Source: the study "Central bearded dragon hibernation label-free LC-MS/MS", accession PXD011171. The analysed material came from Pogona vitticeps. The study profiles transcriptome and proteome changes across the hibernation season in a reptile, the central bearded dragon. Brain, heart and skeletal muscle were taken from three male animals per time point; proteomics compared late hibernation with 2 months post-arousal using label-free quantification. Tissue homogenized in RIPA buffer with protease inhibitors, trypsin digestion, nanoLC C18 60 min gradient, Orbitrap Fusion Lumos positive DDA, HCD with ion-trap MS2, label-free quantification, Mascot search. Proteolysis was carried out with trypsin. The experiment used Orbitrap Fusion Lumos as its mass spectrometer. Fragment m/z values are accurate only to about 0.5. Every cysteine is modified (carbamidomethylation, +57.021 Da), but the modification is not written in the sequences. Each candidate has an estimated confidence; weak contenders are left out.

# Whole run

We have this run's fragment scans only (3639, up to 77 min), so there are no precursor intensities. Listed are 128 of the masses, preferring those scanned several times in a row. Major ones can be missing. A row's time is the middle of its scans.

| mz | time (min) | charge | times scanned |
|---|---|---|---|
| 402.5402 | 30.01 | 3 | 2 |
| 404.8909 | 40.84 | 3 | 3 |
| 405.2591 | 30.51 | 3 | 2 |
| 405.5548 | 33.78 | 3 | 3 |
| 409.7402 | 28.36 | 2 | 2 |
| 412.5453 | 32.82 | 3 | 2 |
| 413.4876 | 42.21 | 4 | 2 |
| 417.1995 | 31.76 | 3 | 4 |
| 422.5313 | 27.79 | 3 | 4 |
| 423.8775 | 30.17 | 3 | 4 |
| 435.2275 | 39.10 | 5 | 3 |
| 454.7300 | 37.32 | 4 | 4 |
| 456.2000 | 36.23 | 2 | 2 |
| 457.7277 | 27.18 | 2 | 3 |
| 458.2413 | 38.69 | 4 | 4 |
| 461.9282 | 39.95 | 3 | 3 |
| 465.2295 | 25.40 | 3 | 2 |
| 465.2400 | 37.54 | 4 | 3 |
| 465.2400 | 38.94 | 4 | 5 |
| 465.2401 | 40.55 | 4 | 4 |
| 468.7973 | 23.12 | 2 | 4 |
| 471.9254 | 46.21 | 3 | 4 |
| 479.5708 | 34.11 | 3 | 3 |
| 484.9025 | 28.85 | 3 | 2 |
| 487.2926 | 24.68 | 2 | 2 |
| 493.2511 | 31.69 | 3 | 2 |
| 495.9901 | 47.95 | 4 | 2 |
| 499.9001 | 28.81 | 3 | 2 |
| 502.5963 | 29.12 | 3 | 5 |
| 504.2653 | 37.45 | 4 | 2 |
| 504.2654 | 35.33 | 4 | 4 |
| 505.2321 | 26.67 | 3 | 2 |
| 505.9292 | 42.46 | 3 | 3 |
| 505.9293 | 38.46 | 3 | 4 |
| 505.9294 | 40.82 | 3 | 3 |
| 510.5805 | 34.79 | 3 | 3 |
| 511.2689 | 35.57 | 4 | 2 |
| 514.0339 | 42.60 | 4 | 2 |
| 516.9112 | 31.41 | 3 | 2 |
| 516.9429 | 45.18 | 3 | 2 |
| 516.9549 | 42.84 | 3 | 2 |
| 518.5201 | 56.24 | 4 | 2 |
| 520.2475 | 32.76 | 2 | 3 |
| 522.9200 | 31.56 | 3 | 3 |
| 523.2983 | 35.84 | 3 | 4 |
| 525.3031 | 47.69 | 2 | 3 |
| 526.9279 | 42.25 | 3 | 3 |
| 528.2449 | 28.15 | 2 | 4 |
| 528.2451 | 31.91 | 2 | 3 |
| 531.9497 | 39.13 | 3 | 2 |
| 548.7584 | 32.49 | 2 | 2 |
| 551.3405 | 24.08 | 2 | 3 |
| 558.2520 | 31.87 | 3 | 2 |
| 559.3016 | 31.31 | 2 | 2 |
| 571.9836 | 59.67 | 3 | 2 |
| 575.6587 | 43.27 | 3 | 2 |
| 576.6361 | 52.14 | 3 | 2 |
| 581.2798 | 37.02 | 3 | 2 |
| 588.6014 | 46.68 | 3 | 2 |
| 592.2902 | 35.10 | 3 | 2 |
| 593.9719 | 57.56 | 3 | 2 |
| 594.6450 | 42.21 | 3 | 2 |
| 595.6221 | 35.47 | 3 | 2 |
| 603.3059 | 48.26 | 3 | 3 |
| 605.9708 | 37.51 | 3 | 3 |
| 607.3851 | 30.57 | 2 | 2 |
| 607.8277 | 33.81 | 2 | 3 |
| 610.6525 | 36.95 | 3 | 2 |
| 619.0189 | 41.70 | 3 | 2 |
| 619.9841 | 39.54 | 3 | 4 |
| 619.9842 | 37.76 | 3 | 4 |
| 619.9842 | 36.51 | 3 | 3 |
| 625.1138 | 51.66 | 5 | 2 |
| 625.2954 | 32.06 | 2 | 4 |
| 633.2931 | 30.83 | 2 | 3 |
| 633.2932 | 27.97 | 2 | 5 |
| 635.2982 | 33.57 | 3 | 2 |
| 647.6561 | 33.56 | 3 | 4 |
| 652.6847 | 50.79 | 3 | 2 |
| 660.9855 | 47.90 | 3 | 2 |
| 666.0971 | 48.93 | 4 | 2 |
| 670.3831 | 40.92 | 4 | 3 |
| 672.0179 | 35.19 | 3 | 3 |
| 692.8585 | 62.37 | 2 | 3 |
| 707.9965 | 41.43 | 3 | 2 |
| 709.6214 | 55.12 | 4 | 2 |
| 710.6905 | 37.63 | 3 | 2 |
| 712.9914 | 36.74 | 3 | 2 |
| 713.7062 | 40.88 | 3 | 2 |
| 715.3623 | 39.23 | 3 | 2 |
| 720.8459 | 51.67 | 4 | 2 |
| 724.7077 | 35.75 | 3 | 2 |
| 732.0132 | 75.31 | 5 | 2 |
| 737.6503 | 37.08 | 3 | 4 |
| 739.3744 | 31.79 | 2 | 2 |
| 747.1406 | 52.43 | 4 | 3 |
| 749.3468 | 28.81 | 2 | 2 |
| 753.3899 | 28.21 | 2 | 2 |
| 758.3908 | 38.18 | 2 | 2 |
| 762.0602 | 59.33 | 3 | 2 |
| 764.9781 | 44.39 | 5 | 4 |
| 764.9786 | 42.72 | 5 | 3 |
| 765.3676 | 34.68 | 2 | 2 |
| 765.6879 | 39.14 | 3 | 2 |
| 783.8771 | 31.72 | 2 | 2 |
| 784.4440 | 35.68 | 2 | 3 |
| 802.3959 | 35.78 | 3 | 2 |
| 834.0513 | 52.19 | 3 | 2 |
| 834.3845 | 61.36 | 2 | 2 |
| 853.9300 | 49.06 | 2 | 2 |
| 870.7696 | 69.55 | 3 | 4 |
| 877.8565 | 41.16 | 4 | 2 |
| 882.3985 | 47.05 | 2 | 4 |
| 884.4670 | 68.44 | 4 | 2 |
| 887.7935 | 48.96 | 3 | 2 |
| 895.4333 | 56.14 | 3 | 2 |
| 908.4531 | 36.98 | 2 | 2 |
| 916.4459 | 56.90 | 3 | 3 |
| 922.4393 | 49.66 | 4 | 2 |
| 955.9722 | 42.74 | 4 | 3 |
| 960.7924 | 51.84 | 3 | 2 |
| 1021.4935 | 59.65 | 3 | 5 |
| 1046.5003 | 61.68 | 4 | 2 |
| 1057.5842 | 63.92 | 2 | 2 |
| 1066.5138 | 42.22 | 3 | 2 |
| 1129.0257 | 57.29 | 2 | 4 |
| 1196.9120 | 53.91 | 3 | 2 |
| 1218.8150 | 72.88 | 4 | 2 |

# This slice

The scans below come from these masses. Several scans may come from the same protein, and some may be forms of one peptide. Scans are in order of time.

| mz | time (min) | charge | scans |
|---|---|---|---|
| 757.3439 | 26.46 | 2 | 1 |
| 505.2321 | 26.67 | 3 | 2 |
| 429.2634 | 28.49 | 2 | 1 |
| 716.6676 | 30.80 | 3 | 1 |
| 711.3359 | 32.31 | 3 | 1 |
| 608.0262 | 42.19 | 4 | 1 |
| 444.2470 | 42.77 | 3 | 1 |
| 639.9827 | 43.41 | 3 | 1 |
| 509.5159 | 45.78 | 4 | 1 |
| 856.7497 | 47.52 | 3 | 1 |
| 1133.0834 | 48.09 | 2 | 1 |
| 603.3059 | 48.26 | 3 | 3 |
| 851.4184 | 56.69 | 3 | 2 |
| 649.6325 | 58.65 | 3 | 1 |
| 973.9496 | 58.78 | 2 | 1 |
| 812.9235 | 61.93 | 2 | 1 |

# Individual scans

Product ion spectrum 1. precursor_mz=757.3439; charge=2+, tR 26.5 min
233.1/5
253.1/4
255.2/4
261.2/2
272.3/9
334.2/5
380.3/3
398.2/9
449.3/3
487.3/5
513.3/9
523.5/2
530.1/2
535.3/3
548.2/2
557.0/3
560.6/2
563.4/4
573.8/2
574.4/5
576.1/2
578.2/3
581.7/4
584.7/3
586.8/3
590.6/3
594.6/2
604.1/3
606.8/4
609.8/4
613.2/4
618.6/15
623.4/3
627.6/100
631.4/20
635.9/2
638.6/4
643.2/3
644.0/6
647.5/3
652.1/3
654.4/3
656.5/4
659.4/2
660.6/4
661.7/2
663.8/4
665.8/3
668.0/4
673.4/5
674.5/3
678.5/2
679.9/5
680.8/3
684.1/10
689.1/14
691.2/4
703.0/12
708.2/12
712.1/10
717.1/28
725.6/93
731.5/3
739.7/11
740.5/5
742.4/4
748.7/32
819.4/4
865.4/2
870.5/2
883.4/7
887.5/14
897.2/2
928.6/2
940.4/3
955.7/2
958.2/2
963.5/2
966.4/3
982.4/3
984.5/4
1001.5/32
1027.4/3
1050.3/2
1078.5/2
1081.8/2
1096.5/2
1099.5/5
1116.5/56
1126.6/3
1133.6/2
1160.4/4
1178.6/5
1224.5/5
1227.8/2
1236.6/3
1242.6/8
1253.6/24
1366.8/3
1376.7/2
Peptide call: M[Oxidation]LHDNQQGSSQPR (very strong, 99%)
Source protein: PDZ and LIM domain protein 3 (PDLIM3, A0A6J0UD35)
Fragment annotation: {"a2": 233.1, "y2-NH3": 255.2, "b2": 261.2, "y2": 272.3, "b3": 398.2, "y4": 487.3, "b4": 513.3, "y5": 574.4, "y11-H2O++": 618.6, "y11++": 627.6, "y6": 631.4, "y12++": 684.1, "y7-NH3": 742.4, "p-H2O++": 748.7, "b7-H2O": 865.4, "y8-NH3": 870.5, "b7": 883.4, "y8": 887.5, "b8": 940.4, "y9-NH3": 984.5, "y9": 1001.5, "b9": 1027.4, "b10-H2O": 1096.5, "y10-NH3": 1099.5, "y10": 1116.5, "b11-H2O": 1224.5, "y11-NH3": 1236.6, "b11": 1242.6, "y11": 1253.6}

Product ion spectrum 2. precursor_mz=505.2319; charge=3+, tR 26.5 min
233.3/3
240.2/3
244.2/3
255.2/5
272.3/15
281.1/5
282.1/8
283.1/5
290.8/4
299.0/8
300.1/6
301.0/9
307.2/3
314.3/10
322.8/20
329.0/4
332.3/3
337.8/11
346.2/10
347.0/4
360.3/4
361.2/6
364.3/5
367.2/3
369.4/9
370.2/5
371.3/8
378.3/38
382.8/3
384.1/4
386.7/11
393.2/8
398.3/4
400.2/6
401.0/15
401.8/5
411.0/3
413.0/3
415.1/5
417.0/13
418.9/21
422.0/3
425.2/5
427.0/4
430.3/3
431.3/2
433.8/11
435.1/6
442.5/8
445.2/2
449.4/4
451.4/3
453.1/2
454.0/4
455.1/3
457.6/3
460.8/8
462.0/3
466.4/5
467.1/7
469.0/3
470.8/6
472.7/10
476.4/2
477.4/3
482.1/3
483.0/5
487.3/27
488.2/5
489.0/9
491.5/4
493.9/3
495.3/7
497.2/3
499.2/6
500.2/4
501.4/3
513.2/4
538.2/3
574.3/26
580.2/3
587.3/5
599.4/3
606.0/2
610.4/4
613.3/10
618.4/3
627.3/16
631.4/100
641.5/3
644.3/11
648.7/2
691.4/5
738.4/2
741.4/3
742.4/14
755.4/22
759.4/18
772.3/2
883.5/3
The same neutral mass as scan 1, at another charge and at about the same time. The peaks in common include scan 1's b3, b4, y2, y4, y5 and y6.
Peptide call: M[Oxidation]LHDNQQGSSQPR (very strong, 99%)
Source protein: PDZ and LIM domain protein 3 (PDLIM3, A0A6J0UD35)
Fragment annotation: {"y2": 272.3, "b5++": 314.3, "b6-H2O++": 369.4, "y7-H2O++": 371.3, "b6++": 378.3, "b3": 398.3, "y3": 400.2, "y4": 487.3, "y4 13C": 488.2, "b4": 513.2, "y5": 574.3, "b5 or y11++": 627.3, "y6": 631.4, "y7-NH3": 742.4, "b6": 755.4, "y7": 759.4}

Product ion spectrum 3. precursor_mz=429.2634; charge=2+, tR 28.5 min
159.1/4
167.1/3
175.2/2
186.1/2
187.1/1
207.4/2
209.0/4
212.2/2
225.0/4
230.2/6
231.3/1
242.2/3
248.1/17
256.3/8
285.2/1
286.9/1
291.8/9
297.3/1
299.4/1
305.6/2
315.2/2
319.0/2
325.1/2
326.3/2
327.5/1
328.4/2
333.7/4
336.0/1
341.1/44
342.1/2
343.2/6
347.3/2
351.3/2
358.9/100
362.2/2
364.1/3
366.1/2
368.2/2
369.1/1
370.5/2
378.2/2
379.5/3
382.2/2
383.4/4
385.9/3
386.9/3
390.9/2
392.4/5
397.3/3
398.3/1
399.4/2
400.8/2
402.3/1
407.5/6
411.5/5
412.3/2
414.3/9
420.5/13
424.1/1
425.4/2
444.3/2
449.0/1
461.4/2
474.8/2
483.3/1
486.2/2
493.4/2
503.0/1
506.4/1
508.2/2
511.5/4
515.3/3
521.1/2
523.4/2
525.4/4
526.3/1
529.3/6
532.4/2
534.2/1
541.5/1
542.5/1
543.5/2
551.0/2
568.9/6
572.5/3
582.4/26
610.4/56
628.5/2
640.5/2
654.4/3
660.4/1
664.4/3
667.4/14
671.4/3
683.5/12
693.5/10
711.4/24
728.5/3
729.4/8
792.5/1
Peptide call: SVRAPVTK (very strong, 99%)
Source protein: PDZ and LIM domain protein 3 (PDLIM3, A0A6J0UD35)
Fragment annotation: {"a2": 159.1, "y2-H2O": 230.2, "y2": 248.1, "b5++": 256.3, "a3": 315.2, "b3-H2O": 325.1, "b3": 343.2, "y3": 347.3, "b4": 414.3, "p-H2O++": 420.5, "y4": 444.3, "y5": 515.3, "a6": 582.4, "b6": 610.4, "y6": 671.4, "b7-H2O": 693.5, "b7": 711.4}

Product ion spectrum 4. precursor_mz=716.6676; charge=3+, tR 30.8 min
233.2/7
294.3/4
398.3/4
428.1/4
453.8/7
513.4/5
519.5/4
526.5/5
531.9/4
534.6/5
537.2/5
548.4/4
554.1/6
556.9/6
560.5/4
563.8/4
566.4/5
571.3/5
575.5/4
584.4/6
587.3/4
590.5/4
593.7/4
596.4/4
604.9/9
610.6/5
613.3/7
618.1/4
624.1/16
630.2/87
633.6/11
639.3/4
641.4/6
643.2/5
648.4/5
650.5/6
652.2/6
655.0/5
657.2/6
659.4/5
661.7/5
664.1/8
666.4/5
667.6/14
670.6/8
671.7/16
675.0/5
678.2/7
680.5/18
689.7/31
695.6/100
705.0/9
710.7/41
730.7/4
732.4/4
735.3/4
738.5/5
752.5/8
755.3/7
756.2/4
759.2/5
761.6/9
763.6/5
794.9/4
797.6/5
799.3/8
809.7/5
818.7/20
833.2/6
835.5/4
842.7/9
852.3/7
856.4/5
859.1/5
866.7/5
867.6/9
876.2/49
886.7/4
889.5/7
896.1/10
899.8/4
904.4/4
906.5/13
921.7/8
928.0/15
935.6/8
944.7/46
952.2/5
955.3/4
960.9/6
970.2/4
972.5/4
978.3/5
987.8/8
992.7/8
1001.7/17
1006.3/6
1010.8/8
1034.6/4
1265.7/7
Against scan 2, this peptide measures about 634.31 Da heavier. The peaks in common include scan 2's b3 and b6. Shifted by that mass: scan 2's y2 to 906.5 (y8 here), y3 to 1034.6 (y9 here), y6 to 1265.7 (y12 here).
Peptide call: M[Oxidation]LHDNQQGSSQPRQSGSFK (very strong, 99%)
Source protein: PDZ and LIM domain protein 3 (PDLIM3, A0A6J0UD35)
Fragment annotation: {"a2": 233.2, "y2": 294.3, "b3": 398.3, "y11++": 604.9, "y17-H2O+++ or y12-H2O++": 624.1, "y17+++": 630.2, "y12++": 633.6, "b12++": 670.6, "p-H2O+++": 710.7, "y14-H2O++": 752.5, "b6": 755.3, "b6 13C": 756.2, "y14++": 761.6, "y15++": 818.7, "y16++": 876.2, "y8": 906.5, "b17++": 928.0, "y17++": 944.7, "b18-H2O++ or y18-NH3++": 992.7, "b18++": 1001.7, "y9": 1034.6, "y12": 1265.7}

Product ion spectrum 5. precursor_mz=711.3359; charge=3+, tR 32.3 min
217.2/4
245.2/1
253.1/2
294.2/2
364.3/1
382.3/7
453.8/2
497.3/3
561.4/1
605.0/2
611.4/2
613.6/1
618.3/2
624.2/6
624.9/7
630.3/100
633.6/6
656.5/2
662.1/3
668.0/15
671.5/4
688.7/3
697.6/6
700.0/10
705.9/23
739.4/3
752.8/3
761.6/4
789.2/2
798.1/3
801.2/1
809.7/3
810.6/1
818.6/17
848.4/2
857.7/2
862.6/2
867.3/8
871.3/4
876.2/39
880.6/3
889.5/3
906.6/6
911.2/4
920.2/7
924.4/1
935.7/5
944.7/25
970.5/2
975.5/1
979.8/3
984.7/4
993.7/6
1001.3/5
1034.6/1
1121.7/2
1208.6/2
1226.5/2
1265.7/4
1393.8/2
Relative to scan 4, the neutral mass is about 16.00 Da lighter. The peaks in common include that scan's y9, y12, y12++, y14++, y15++, y16++, y17++ and y17+++. Moved by the same mass, divided by the ion's charge: that scan's b3 to 382.3, b6 to 739.4, b17++ to 920.2, b18++ to 993.7.
Peptide call: MLHDNQQGSSQPRQSGSFK (very strong, 99%)
Source protein: PDZ and LIM domain protein 3 (PDLIM3, A0A6J0UD35)
Fragment annotation: {"a2": 217.2, "b3": 382.3, "b4": 497.3, "y17+++": 630.3, "y12++": 633.6, "y18+++": 668.0, "y13++": 697.6, "b6": 739.4, "y14++": 761.6, "y15++": 818.6, "y16++": 876.2, "y8-NH3": 889.5, "y8": 906.6, "b17++": 920.2, "y17++": 944.7, "b18++": 993.7, "y18++": 1001.3, "y9": 1034.6, "y10": 1121.7, "b11": 1226.5, "y12": 1265.7, "y13": 1393.8}

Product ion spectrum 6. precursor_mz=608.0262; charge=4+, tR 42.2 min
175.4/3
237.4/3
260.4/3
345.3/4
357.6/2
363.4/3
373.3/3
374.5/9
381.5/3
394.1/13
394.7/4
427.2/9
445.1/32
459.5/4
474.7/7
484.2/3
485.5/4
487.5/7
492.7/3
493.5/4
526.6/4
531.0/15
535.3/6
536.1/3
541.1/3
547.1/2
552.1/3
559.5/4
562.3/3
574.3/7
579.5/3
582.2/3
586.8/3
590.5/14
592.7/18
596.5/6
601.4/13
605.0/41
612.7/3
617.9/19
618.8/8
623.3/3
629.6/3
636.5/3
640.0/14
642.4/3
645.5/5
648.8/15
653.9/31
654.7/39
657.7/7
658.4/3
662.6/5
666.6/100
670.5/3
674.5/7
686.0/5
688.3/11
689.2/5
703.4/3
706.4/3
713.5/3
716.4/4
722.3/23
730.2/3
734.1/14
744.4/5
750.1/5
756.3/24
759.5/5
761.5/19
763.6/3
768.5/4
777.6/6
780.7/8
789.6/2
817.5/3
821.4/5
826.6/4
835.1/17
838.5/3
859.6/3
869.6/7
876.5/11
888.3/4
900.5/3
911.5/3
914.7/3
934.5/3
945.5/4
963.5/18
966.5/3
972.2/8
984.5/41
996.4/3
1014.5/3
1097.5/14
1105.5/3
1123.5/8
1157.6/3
Peptide call: DKHRHPECFVCSDCNINLK (very strong, 99%)
Source protein: PDZ and LIM domain protein 3 (PDLIM3, A0A6J0UD35)
Fragment annotation: {"b8++": 531.0, "y9++": 562.3, "y5": 601.4, "b10++": 653.9, "b5": 674.5, "b11++": 734.1, "y6-NH3": 744.4, "y6": 761.5, "b13++": 835.1, "y7": 876.5, "b7": 900.5, "y8-H2O": 945.5, "y8": 963.5, "b15++": 972.2, "y9": 1123.5, "y18++": 1157.6}

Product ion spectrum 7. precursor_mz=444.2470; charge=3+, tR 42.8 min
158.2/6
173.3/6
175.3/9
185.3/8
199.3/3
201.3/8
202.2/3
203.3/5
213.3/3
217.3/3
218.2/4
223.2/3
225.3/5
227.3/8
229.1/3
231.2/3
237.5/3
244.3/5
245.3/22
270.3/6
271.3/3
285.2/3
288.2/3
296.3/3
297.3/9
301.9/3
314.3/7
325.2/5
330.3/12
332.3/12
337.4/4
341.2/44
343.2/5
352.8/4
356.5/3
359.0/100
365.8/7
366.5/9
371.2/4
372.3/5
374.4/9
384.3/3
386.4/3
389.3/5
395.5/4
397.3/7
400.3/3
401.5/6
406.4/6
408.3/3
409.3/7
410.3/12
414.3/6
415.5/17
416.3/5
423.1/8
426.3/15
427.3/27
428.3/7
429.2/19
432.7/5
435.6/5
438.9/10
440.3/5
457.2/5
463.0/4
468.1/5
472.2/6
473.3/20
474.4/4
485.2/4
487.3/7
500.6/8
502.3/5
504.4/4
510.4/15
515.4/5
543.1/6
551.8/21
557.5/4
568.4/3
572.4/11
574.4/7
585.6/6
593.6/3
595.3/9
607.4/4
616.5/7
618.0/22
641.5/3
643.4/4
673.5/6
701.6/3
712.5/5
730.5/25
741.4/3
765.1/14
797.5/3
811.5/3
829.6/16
Peptide call: CGNGIVGTVVKAR (very strong, 99%)
Source protein: PDZ and LIM domain protein 3 (PDLIM3, A0A6J0UD35)
Fragment annotation: {"y1": 175.3, "y3": 374.4, "b4": 389.3, "y8++": 415.5, "y4": 473.3, "y4 13C": 474.4, "b5": 502.3, "y5": 572.4, "y6": 673.5, "y7": 730.5, "y8": 829.6}

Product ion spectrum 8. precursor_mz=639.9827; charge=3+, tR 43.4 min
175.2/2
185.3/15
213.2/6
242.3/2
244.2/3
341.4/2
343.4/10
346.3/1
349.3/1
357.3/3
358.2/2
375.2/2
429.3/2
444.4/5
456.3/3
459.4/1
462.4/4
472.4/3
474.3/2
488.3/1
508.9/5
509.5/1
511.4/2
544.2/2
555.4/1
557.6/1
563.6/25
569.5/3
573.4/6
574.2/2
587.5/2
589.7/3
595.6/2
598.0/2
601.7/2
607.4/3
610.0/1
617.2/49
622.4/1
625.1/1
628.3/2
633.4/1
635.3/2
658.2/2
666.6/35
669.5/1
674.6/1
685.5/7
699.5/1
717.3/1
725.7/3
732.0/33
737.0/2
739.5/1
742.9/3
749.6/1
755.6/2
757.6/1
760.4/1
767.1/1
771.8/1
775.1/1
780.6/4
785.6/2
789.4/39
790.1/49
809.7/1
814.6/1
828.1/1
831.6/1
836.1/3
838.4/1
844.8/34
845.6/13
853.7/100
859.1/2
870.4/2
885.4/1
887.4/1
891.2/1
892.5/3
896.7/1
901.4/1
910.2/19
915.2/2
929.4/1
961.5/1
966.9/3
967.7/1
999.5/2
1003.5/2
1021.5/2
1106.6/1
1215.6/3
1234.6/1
Peptide call: VLQDMVSEESDGRPVTR (very strong, 99%)
Source protein: PDZ and LIM domain protein 3 (PDLIM3, A0A6J0UD35)
Fragment annotation: {"a2": 185.3, "b2": 213.2, "b3": 341.4, "y6++": 343.4, "y3-H2O": 357.3, "y3": 375.2, "y8++": 444.4, "b4": 456.3, "y4": 472.4, "y9++": 508.9, "y10++": 573.4, "y11++ or b11++": 617.2, "y12++": 666.6, "y6": 685.5, "y13++": 732.0, "y14-H2O++": 780.6, "y14++": 789.4, "y15++": 853.7, "y16++": 910.2}

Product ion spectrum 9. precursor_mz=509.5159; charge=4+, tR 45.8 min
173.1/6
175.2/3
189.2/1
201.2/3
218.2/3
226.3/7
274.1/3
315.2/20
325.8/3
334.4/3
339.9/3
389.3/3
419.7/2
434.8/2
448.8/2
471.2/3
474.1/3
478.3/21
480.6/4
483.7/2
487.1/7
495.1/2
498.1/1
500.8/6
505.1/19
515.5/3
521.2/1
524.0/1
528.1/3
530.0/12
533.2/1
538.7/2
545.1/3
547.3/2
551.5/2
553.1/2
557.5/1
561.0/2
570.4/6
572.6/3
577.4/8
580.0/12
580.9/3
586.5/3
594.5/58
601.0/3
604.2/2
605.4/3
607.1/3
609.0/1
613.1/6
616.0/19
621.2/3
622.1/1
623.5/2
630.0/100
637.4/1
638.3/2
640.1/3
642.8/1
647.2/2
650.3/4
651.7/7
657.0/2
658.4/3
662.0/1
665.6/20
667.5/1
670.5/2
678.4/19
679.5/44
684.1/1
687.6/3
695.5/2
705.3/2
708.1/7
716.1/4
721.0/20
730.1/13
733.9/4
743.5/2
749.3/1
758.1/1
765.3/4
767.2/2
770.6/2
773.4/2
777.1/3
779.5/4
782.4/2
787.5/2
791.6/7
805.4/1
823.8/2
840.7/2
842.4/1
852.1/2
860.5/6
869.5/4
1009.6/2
Peptide call: ARMRPPEGYEAVTVYPKA (very strong, 99%)
Source protein: PDZ and LIM domain protein 3 (PDLIM3, A0A6J0UD35)
Fragment annotation: {"y2": 218.2, "y3": 315.2, "y4": 478.3, "p-H2O++++": 505.1, "b9++": 530.0, "y5": 577.4, "b10++": 594.5, "b11++": 630.0, "y6": 678.4, "b12++": 679.5, "b13-H2O++": 721.0, "b13++": 730.1, "b14++": 779.5}

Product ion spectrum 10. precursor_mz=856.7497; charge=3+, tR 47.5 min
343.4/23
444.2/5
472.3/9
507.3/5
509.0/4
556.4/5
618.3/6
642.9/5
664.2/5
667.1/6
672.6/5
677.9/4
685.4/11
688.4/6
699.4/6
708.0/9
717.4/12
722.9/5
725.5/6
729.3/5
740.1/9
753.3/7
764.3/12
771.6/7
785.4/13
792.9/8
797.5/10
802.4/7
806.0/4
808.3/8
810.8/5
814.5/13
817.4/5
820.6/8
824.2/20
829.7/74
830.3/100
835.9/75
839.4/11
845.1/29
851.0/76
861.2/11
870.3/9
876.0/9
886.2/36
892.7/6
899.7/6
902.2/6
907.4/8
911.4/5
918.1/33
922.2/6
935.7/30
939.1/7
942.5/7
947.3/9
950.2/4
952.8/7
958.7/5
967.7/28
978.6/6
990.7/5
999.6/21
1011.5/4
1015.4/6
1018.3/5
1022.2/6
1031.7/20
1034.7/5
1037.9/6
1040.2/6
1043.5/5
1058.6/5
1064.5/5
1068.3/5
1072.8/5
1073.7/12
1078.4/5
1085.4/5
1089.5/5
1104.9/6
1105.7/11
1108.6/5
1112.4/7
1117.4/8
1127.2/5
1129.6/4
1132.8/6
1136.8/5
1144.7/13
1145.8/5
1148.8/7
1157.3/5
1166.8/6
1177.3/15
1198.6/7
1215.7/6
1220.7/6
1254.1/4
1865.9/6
Compared with scan 8, the neutral mass is about 650.30 Da heavier. The peaks in common include scan 8's y4, y6 and y6++.
Peptide call: QSGSFKVLQDM[Oxidation]VSEESDGRPVTR (very strong, 99%)
Source protein: PDZ and LIM domain protein 3 (PDLIM3, A0A6J0UD35)
Fragment annotation: {"y6++": 343.4, "y4": 472.3, "b5": 507.3, "b6-NH3": 618.3, "y6": 685.4, "b7-NH3": 717.4, "y13++": 740.1, "y21+++": 785.4, "y14++": 797.5, "y22+++": 814.5, "b8-NH3": 830.3, "p-H2O+++": 851.0, "y15++": 861.2, "b16-H2O++": 876.0, "y16++": 918.1, "b17++": 942.5, "y17++": 967.7, "y18++": 1031.7, "b10-NH3": 1073.7, "y20++": 1148.8, "y21++": 1177.3}

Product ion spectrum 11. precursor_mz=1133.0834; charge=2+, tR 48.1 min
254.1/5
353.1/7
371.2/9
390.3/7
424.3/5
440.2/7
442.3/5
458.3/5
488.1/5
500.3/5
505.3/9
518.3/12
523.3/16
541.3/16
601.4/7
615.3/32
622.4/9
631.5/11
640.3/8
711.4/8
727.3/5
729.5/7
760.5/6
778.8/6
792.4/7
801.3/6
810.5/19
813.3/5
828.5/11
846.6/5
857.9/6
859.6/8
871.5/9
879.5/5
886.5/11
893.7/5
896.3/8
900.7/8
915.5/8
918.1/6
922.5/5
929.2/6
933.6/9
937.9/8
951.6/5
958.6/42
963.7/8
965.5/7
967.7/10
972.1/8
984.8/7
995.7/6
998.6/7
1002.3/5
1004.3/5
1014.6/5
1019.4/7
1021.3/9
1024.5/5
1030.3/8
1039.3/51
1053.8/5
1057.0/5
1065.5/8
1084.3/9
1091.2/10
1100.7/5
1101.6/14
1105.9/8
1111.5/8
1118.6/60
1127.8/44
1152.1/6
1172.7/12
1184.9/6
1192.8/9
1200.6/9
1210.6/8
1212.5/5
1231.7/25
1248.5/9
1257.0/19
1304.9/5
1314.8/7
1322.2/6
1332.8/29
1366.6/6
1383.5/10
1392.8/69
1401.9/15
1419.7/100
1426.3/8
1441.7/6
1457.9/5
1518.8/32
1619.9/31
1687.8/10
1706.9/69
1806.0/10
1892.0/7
Peptide call: STPSSVSTVSTICPTELKAATK (very strong, 99%)
Source protein: PDZ and LIM domain protein 3 (PDLIM3, A0A6J0UD35)
Fragment annotation: {"y4": 390.3, "b5-H2O": 442.3, "y5-H2O": 500.3, "y5": 518.3, "b6-H2O": 541.3, "y6": 631.5, "y7": 760.5, "y15++": 810.5, "b9-H2O": 828.5, "b9": 846.6, "b10-H2O": 915.5, "b10": 933.6, "y9": 958.6, "y20++": 1039.3, "y10-H2O": 1100.7, "y10-NH3": 1101.6, "y10": 1118.6, "y11": 1231.7, "y12-H2O": 1314.8, "y12": 1332.8, "y13": 1419.7, "y14": 1518.8, "y15": 1619.9, "y16": 1706.9, "y17": 1806.0}

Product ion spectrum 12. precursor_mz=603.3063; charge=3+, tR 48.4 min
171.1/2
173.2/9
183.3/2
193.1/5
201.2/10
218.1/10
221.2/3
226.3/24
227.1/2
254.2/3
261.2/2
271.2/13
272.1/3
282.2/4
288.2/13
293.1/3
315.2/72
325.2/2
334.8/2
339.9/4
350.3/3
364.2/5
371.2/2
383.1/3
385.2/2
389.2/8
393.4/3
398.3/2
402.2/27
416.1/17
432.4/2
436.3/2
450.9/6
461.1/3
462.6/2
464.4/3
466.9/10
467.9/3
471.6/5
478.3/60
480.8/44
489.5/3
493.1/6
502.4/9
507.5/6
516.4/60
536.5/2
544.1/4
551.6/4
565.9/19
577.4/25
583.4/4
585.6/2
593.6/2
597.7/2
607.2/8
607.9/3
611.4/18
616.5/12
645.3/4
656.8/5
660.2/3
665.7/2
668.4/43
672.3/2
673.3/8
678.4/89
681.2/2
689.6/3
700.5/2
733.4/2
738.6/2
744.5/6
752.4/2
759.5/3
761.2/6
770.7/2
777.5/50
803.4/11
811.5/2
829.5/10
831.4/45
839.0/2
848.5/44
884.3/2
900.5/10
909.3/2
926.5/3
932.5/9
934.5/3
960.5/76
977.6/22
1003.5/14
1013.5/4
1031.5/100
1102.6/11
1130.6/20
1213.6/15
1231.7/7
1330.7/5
Relative to scan 9, the neutral mass is about 227.14 Da lighter. Shared peaks include scan 9's y2, y3, y4, y5 and y6. Shifted by that mass, divided by the ion's charge: scan 9's b10++ to 480.8 (b8++ here), b11++ to 516.4 (b9++ here), b12++ to 565.9 (b10++ here), b13++ to 616.5 (b11++ here).
Peptide call: MRPPEGYEAVTVYPKA (very strong, 99%)
Source protein: PDZ and LIM domain protein 3 (PDLIM3, A0A6J0UD35)
Fragment annotation: {"b3++": 193.1, "y2-NH3": 201.2, "y2": 218.1, "b2-NH3": 271.2, "b2": 288.2, "y3": 315.2, "b6++": 334.8, "b3": 385.2, "y7++": 389.2, "y4": 478.3, "b8++": 480.8, "y9++": 489.5, "b9++": 516.4, "b10++": 565.9, "y5": 577.4, "b5": 611.4, "b11++": 616.5, "b6": 668.4, "y6": 678.4, "y7-H2O": 759.5, "y7": 777.5, "a7": 803.4, "b7": 831.4, "y15++": 839.0, "y8": 848.5, "a8": 932.5, "b8": 960.5, "y9": 977.6, "a9": 1003.5, "b9-H2O": 1013.5, "b9": 1031.5, "a10": 1102.6, "b10": 1130.6, "b11-H2O": 1213.6, "b11": 1231.7, "b12": 1330.7}

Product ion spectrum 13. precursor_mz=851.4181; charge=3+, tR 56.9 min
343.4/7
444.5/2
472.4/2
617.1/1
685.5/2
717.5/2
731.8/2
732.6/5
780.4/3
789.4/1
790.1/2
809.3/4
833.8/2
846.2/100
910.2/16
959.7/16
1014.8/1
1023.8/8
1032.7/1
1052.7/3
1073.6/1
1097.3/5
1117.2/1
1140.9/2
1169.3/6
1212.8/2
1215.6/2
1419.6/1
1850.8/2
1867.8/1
Relative to scan 10, the neutral mass is about 15.99 Da lighter. Recurring here: that scan's y4 and y6++. Moved by the same mass, divided by the ion's charge: that scan's y16++ to 910.2, y17++ to 959.7, y18++ to 1023.8, y20++ to 1140.9, y21++ to 1169.3.
Peptide call: QSGSFKVLQDMVSEESDGRPVTR (very strong, 99%)
Source protein: PDZ and LIM domain protein 3 (PDLIM3, A0A6J0UD35)
Fragment annotation: {"y6++": 343.4, "y4": 472.4, "b7-NH3": 717.5, "y14-H2O++": 780.4, "y16++": 910.2, "y17++": 959.7, "y18++": 1023.8, "y19++": 1097.3, "y20++": 1140.9, "y21++": 1169.3, "y22++": 1212.8, "b17": 1867.8}

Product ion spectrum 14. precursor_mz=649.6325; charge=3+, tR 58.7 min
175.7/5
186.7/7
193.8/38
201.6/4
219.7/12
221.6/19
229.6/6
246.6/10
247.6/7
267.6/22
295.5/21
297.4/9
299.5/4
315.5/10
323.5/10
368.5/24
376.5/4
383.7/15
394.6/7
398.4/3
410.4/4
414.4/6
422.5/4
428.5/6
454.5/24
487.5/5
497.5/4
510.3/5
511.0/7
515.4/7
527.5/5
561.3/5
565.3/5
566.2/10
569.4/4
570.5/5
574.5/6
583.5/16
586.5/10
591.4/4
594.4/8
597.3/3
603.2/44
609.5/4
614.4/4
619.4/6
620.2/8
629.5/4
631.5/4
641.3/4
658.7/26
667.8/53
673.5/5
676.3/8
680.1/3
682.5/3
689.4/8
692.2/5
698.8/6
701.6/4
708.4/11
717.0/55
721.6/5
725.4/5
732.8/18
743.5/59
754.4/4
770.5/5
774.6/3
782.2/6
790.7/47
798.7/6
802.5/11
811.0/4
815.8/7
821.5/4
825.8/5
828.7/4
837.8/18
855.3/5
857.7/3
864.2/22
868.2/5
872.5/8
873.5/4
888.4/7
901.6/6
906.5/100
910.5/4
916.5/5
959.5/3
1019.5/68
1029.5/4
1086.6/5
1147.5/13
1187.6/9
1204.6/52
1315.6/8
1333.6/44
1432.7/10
Peptide call: GYFFVEGQLYCEAHAR (very strong, 99%)
Source protein: PDZ and LIM domain protein 3 (PDLIM3, A0A6J0UD35)
Fragment annotation: {"b3": 368.5, "y4": 454.5, "y8++": 510.3, "b4": 515.4, "y9++": 574.5, "y5": 583.5, "y10++ or b10++": 603.2, "b5": 614.4, "y11-H2O++": 658.7, "y11++": 667.8, "y12++": 717.0, "y6 or b6": 743.5, "y13++": 790.7, "y14++": 864.2, "y7": 906.5, "y8": 1019.5, "y9": 1147.5, "y10-NH3 or b10-NH3": 1187.6, "y10 or b10": 1204.6, "y11": 1333.6, "y12": 1432.7}

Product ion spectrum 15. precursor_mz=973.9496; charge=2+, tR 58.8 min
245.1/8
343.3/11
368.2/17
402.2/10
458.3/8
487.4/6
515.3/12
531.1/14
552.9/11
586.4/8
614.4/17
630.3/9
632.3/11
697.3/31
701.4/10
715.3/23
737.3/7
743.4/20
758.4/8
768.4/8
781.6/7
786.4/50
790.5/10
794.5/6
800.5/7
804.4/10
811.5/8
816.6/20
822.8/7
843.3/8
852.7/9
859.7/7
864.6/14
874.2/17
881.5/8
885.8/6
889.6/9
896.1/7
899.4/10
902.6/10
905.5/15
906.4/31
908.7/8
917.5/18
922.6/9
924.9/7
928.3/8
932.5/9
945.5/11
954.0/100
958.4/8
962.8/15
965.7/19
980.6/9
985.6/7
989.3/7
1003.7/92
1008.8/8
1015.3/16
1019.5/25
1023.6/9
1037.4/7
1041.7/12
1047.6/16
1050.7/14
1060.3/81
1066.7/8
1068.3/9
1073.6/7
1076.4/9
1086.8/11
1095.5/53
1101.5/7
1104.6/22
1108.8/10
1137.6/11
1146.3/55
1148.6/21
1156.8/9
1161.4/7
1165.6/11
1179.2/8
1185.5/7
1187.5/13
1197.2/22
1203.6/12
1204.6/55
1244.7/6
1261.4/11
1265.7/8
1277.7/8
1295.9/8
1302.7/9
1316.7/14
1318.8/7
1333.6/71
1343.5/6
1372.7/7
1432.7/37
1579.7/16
The same neutral mass as scan 14, in a different charge state and at about the same time. Recurring here: scan 14's b3, b4, b5, y7, y8, y11, y12 and y13++.
Peptide call: GYFFVEGQLYCEAHAR (very strong, 99%)
Source protein: PDZ and LIM domain protein 3 (PDLIM3, A0A6J0UD35)
Fragment annotation: {"b3": 368.2, "a4": 487.4, "b4": 515.3, "a5": 586.4, "b5": 614.4, "a6": 715.3, "y6 or b6": 743.4, "y13-H2O++": 781.6, "y13++": 790.5, "b7": 800.5, "y7": 906.4, "b8": 928.3, "y15++": 945.5, "y8": 1019.5, "b9": 1041.7, "b10-NH3 or y10-NH3": 1187.5, "y10": 1204.6, "y11": 1333.6, "y12": 1432.7, "y13": 1579.7}

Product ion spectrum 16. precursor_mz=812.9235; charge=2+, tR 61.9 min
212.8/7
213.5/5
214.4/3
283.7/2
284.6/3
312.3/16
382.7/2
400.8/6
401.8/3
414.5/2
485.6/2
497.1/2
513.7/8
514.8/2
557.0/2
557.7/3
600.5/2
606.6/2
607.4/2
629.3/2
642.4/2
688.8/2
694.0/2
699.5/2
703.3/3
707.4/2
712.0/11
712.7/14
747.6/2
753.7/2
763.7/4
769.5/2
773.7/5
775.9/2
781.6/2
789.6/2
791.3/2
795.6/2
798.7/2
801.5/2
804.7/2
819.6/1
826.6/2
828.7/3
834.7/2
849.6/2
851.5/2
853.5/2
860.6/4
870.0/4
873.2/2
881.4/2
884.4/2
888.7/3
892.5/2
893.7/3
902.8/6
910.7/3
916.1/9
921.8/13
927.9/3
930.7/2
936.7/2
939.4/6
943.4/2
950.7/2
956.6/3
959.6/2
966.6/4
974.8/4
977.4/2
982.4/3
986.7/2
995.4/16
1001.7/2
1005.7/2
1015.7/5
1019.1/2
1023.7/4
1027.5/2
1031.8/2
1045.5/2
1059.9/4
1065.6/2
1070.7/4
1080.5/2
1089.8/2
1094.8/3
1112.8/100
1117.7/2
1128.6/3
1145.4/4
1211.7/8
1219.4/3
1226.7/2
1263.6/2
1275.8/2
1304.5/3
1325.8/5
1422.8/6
Peptide call: MAPNVPLEMELPGVK (very strong, 99%)
Source protein: PDZ and LIM domain protein 3 (PDLIM3, A0A6J0UD35)
Fragment annotation: {"a5": 485.6, "y5": 513.7, "y5 13C": 514.8, "y13++": 712.0, "y14++": 747.6, "y7": 773.7, "b9-NH3": 966.6, "y9": 1015.7, "y10": 1112.8, "y11": 1211.7, "y12": 1325.8}

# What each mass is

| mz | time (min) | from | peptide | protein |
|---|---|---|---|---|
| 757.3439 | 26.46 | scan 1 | M[Oxidation]LHDNQQGSSQPR | PDLIM3 |
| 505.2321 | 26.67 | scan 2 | M[Oxidation]LHDNQQGSSQPR | PDLIM3 |
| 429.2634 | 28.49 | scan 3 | SVRAPVTK | PDLIM3 |
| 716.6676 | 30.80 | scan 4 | M[Oxidation]LHDNQQGSSQPRQSGSFK | PDLIM3 |
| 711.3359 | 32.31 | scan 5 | MLHDNQQGSSQPRQSGSFK | PDLIM3 |
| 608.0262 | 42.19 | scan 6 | DKHRHPECFVCSDCNINLK | PDLIM3 |
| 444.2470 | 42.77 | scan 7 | CGNGIVGTVVKAR | PDLIM3 |
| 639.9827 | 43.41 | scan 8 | VLQDMVSEESDGRPVTR | PDLIM3 |
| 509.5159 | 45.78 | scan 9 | ARMRPPEGYEAVTVYPKA | PDLIM3 |
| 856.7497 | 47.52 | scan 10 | QSGSFKVLQDM[Oxidation]VSEESDGRPVTR | PDLIM3 |
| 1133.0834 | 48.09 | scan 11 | STPSSVSTVSTICPTELKAATK | PDLIM3 |
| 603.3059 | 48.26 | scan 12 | MRPPEGYEAVTVYPKA | PDLIM3 |
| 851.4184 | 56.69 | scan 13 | QSGSFKVLQDMVSEESDGRPVTR | PDLIM3 |
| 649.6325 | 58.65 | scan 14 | GYFFVEGQLYCEAHAR | PDLIM3 |
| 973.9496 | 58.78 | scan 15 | GYFFVEGQLYCEAHAR | PDLIM3 |
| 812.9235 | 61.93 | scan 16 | MAPNVPLEMELPGVK | PDLIM3 |

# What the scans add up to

- Scans 1, 2, 3, 4, 5, 6, 7, 8, 9, 10, 11, 12, 13, 14, 15 and 16: 12 peptides of PDZ and LIM domain protein 3 (PDLIM3, A0A6J0UD35). These scans cover residues 148-184, 236-279, 296-327 and 330-363 of its 363 residues.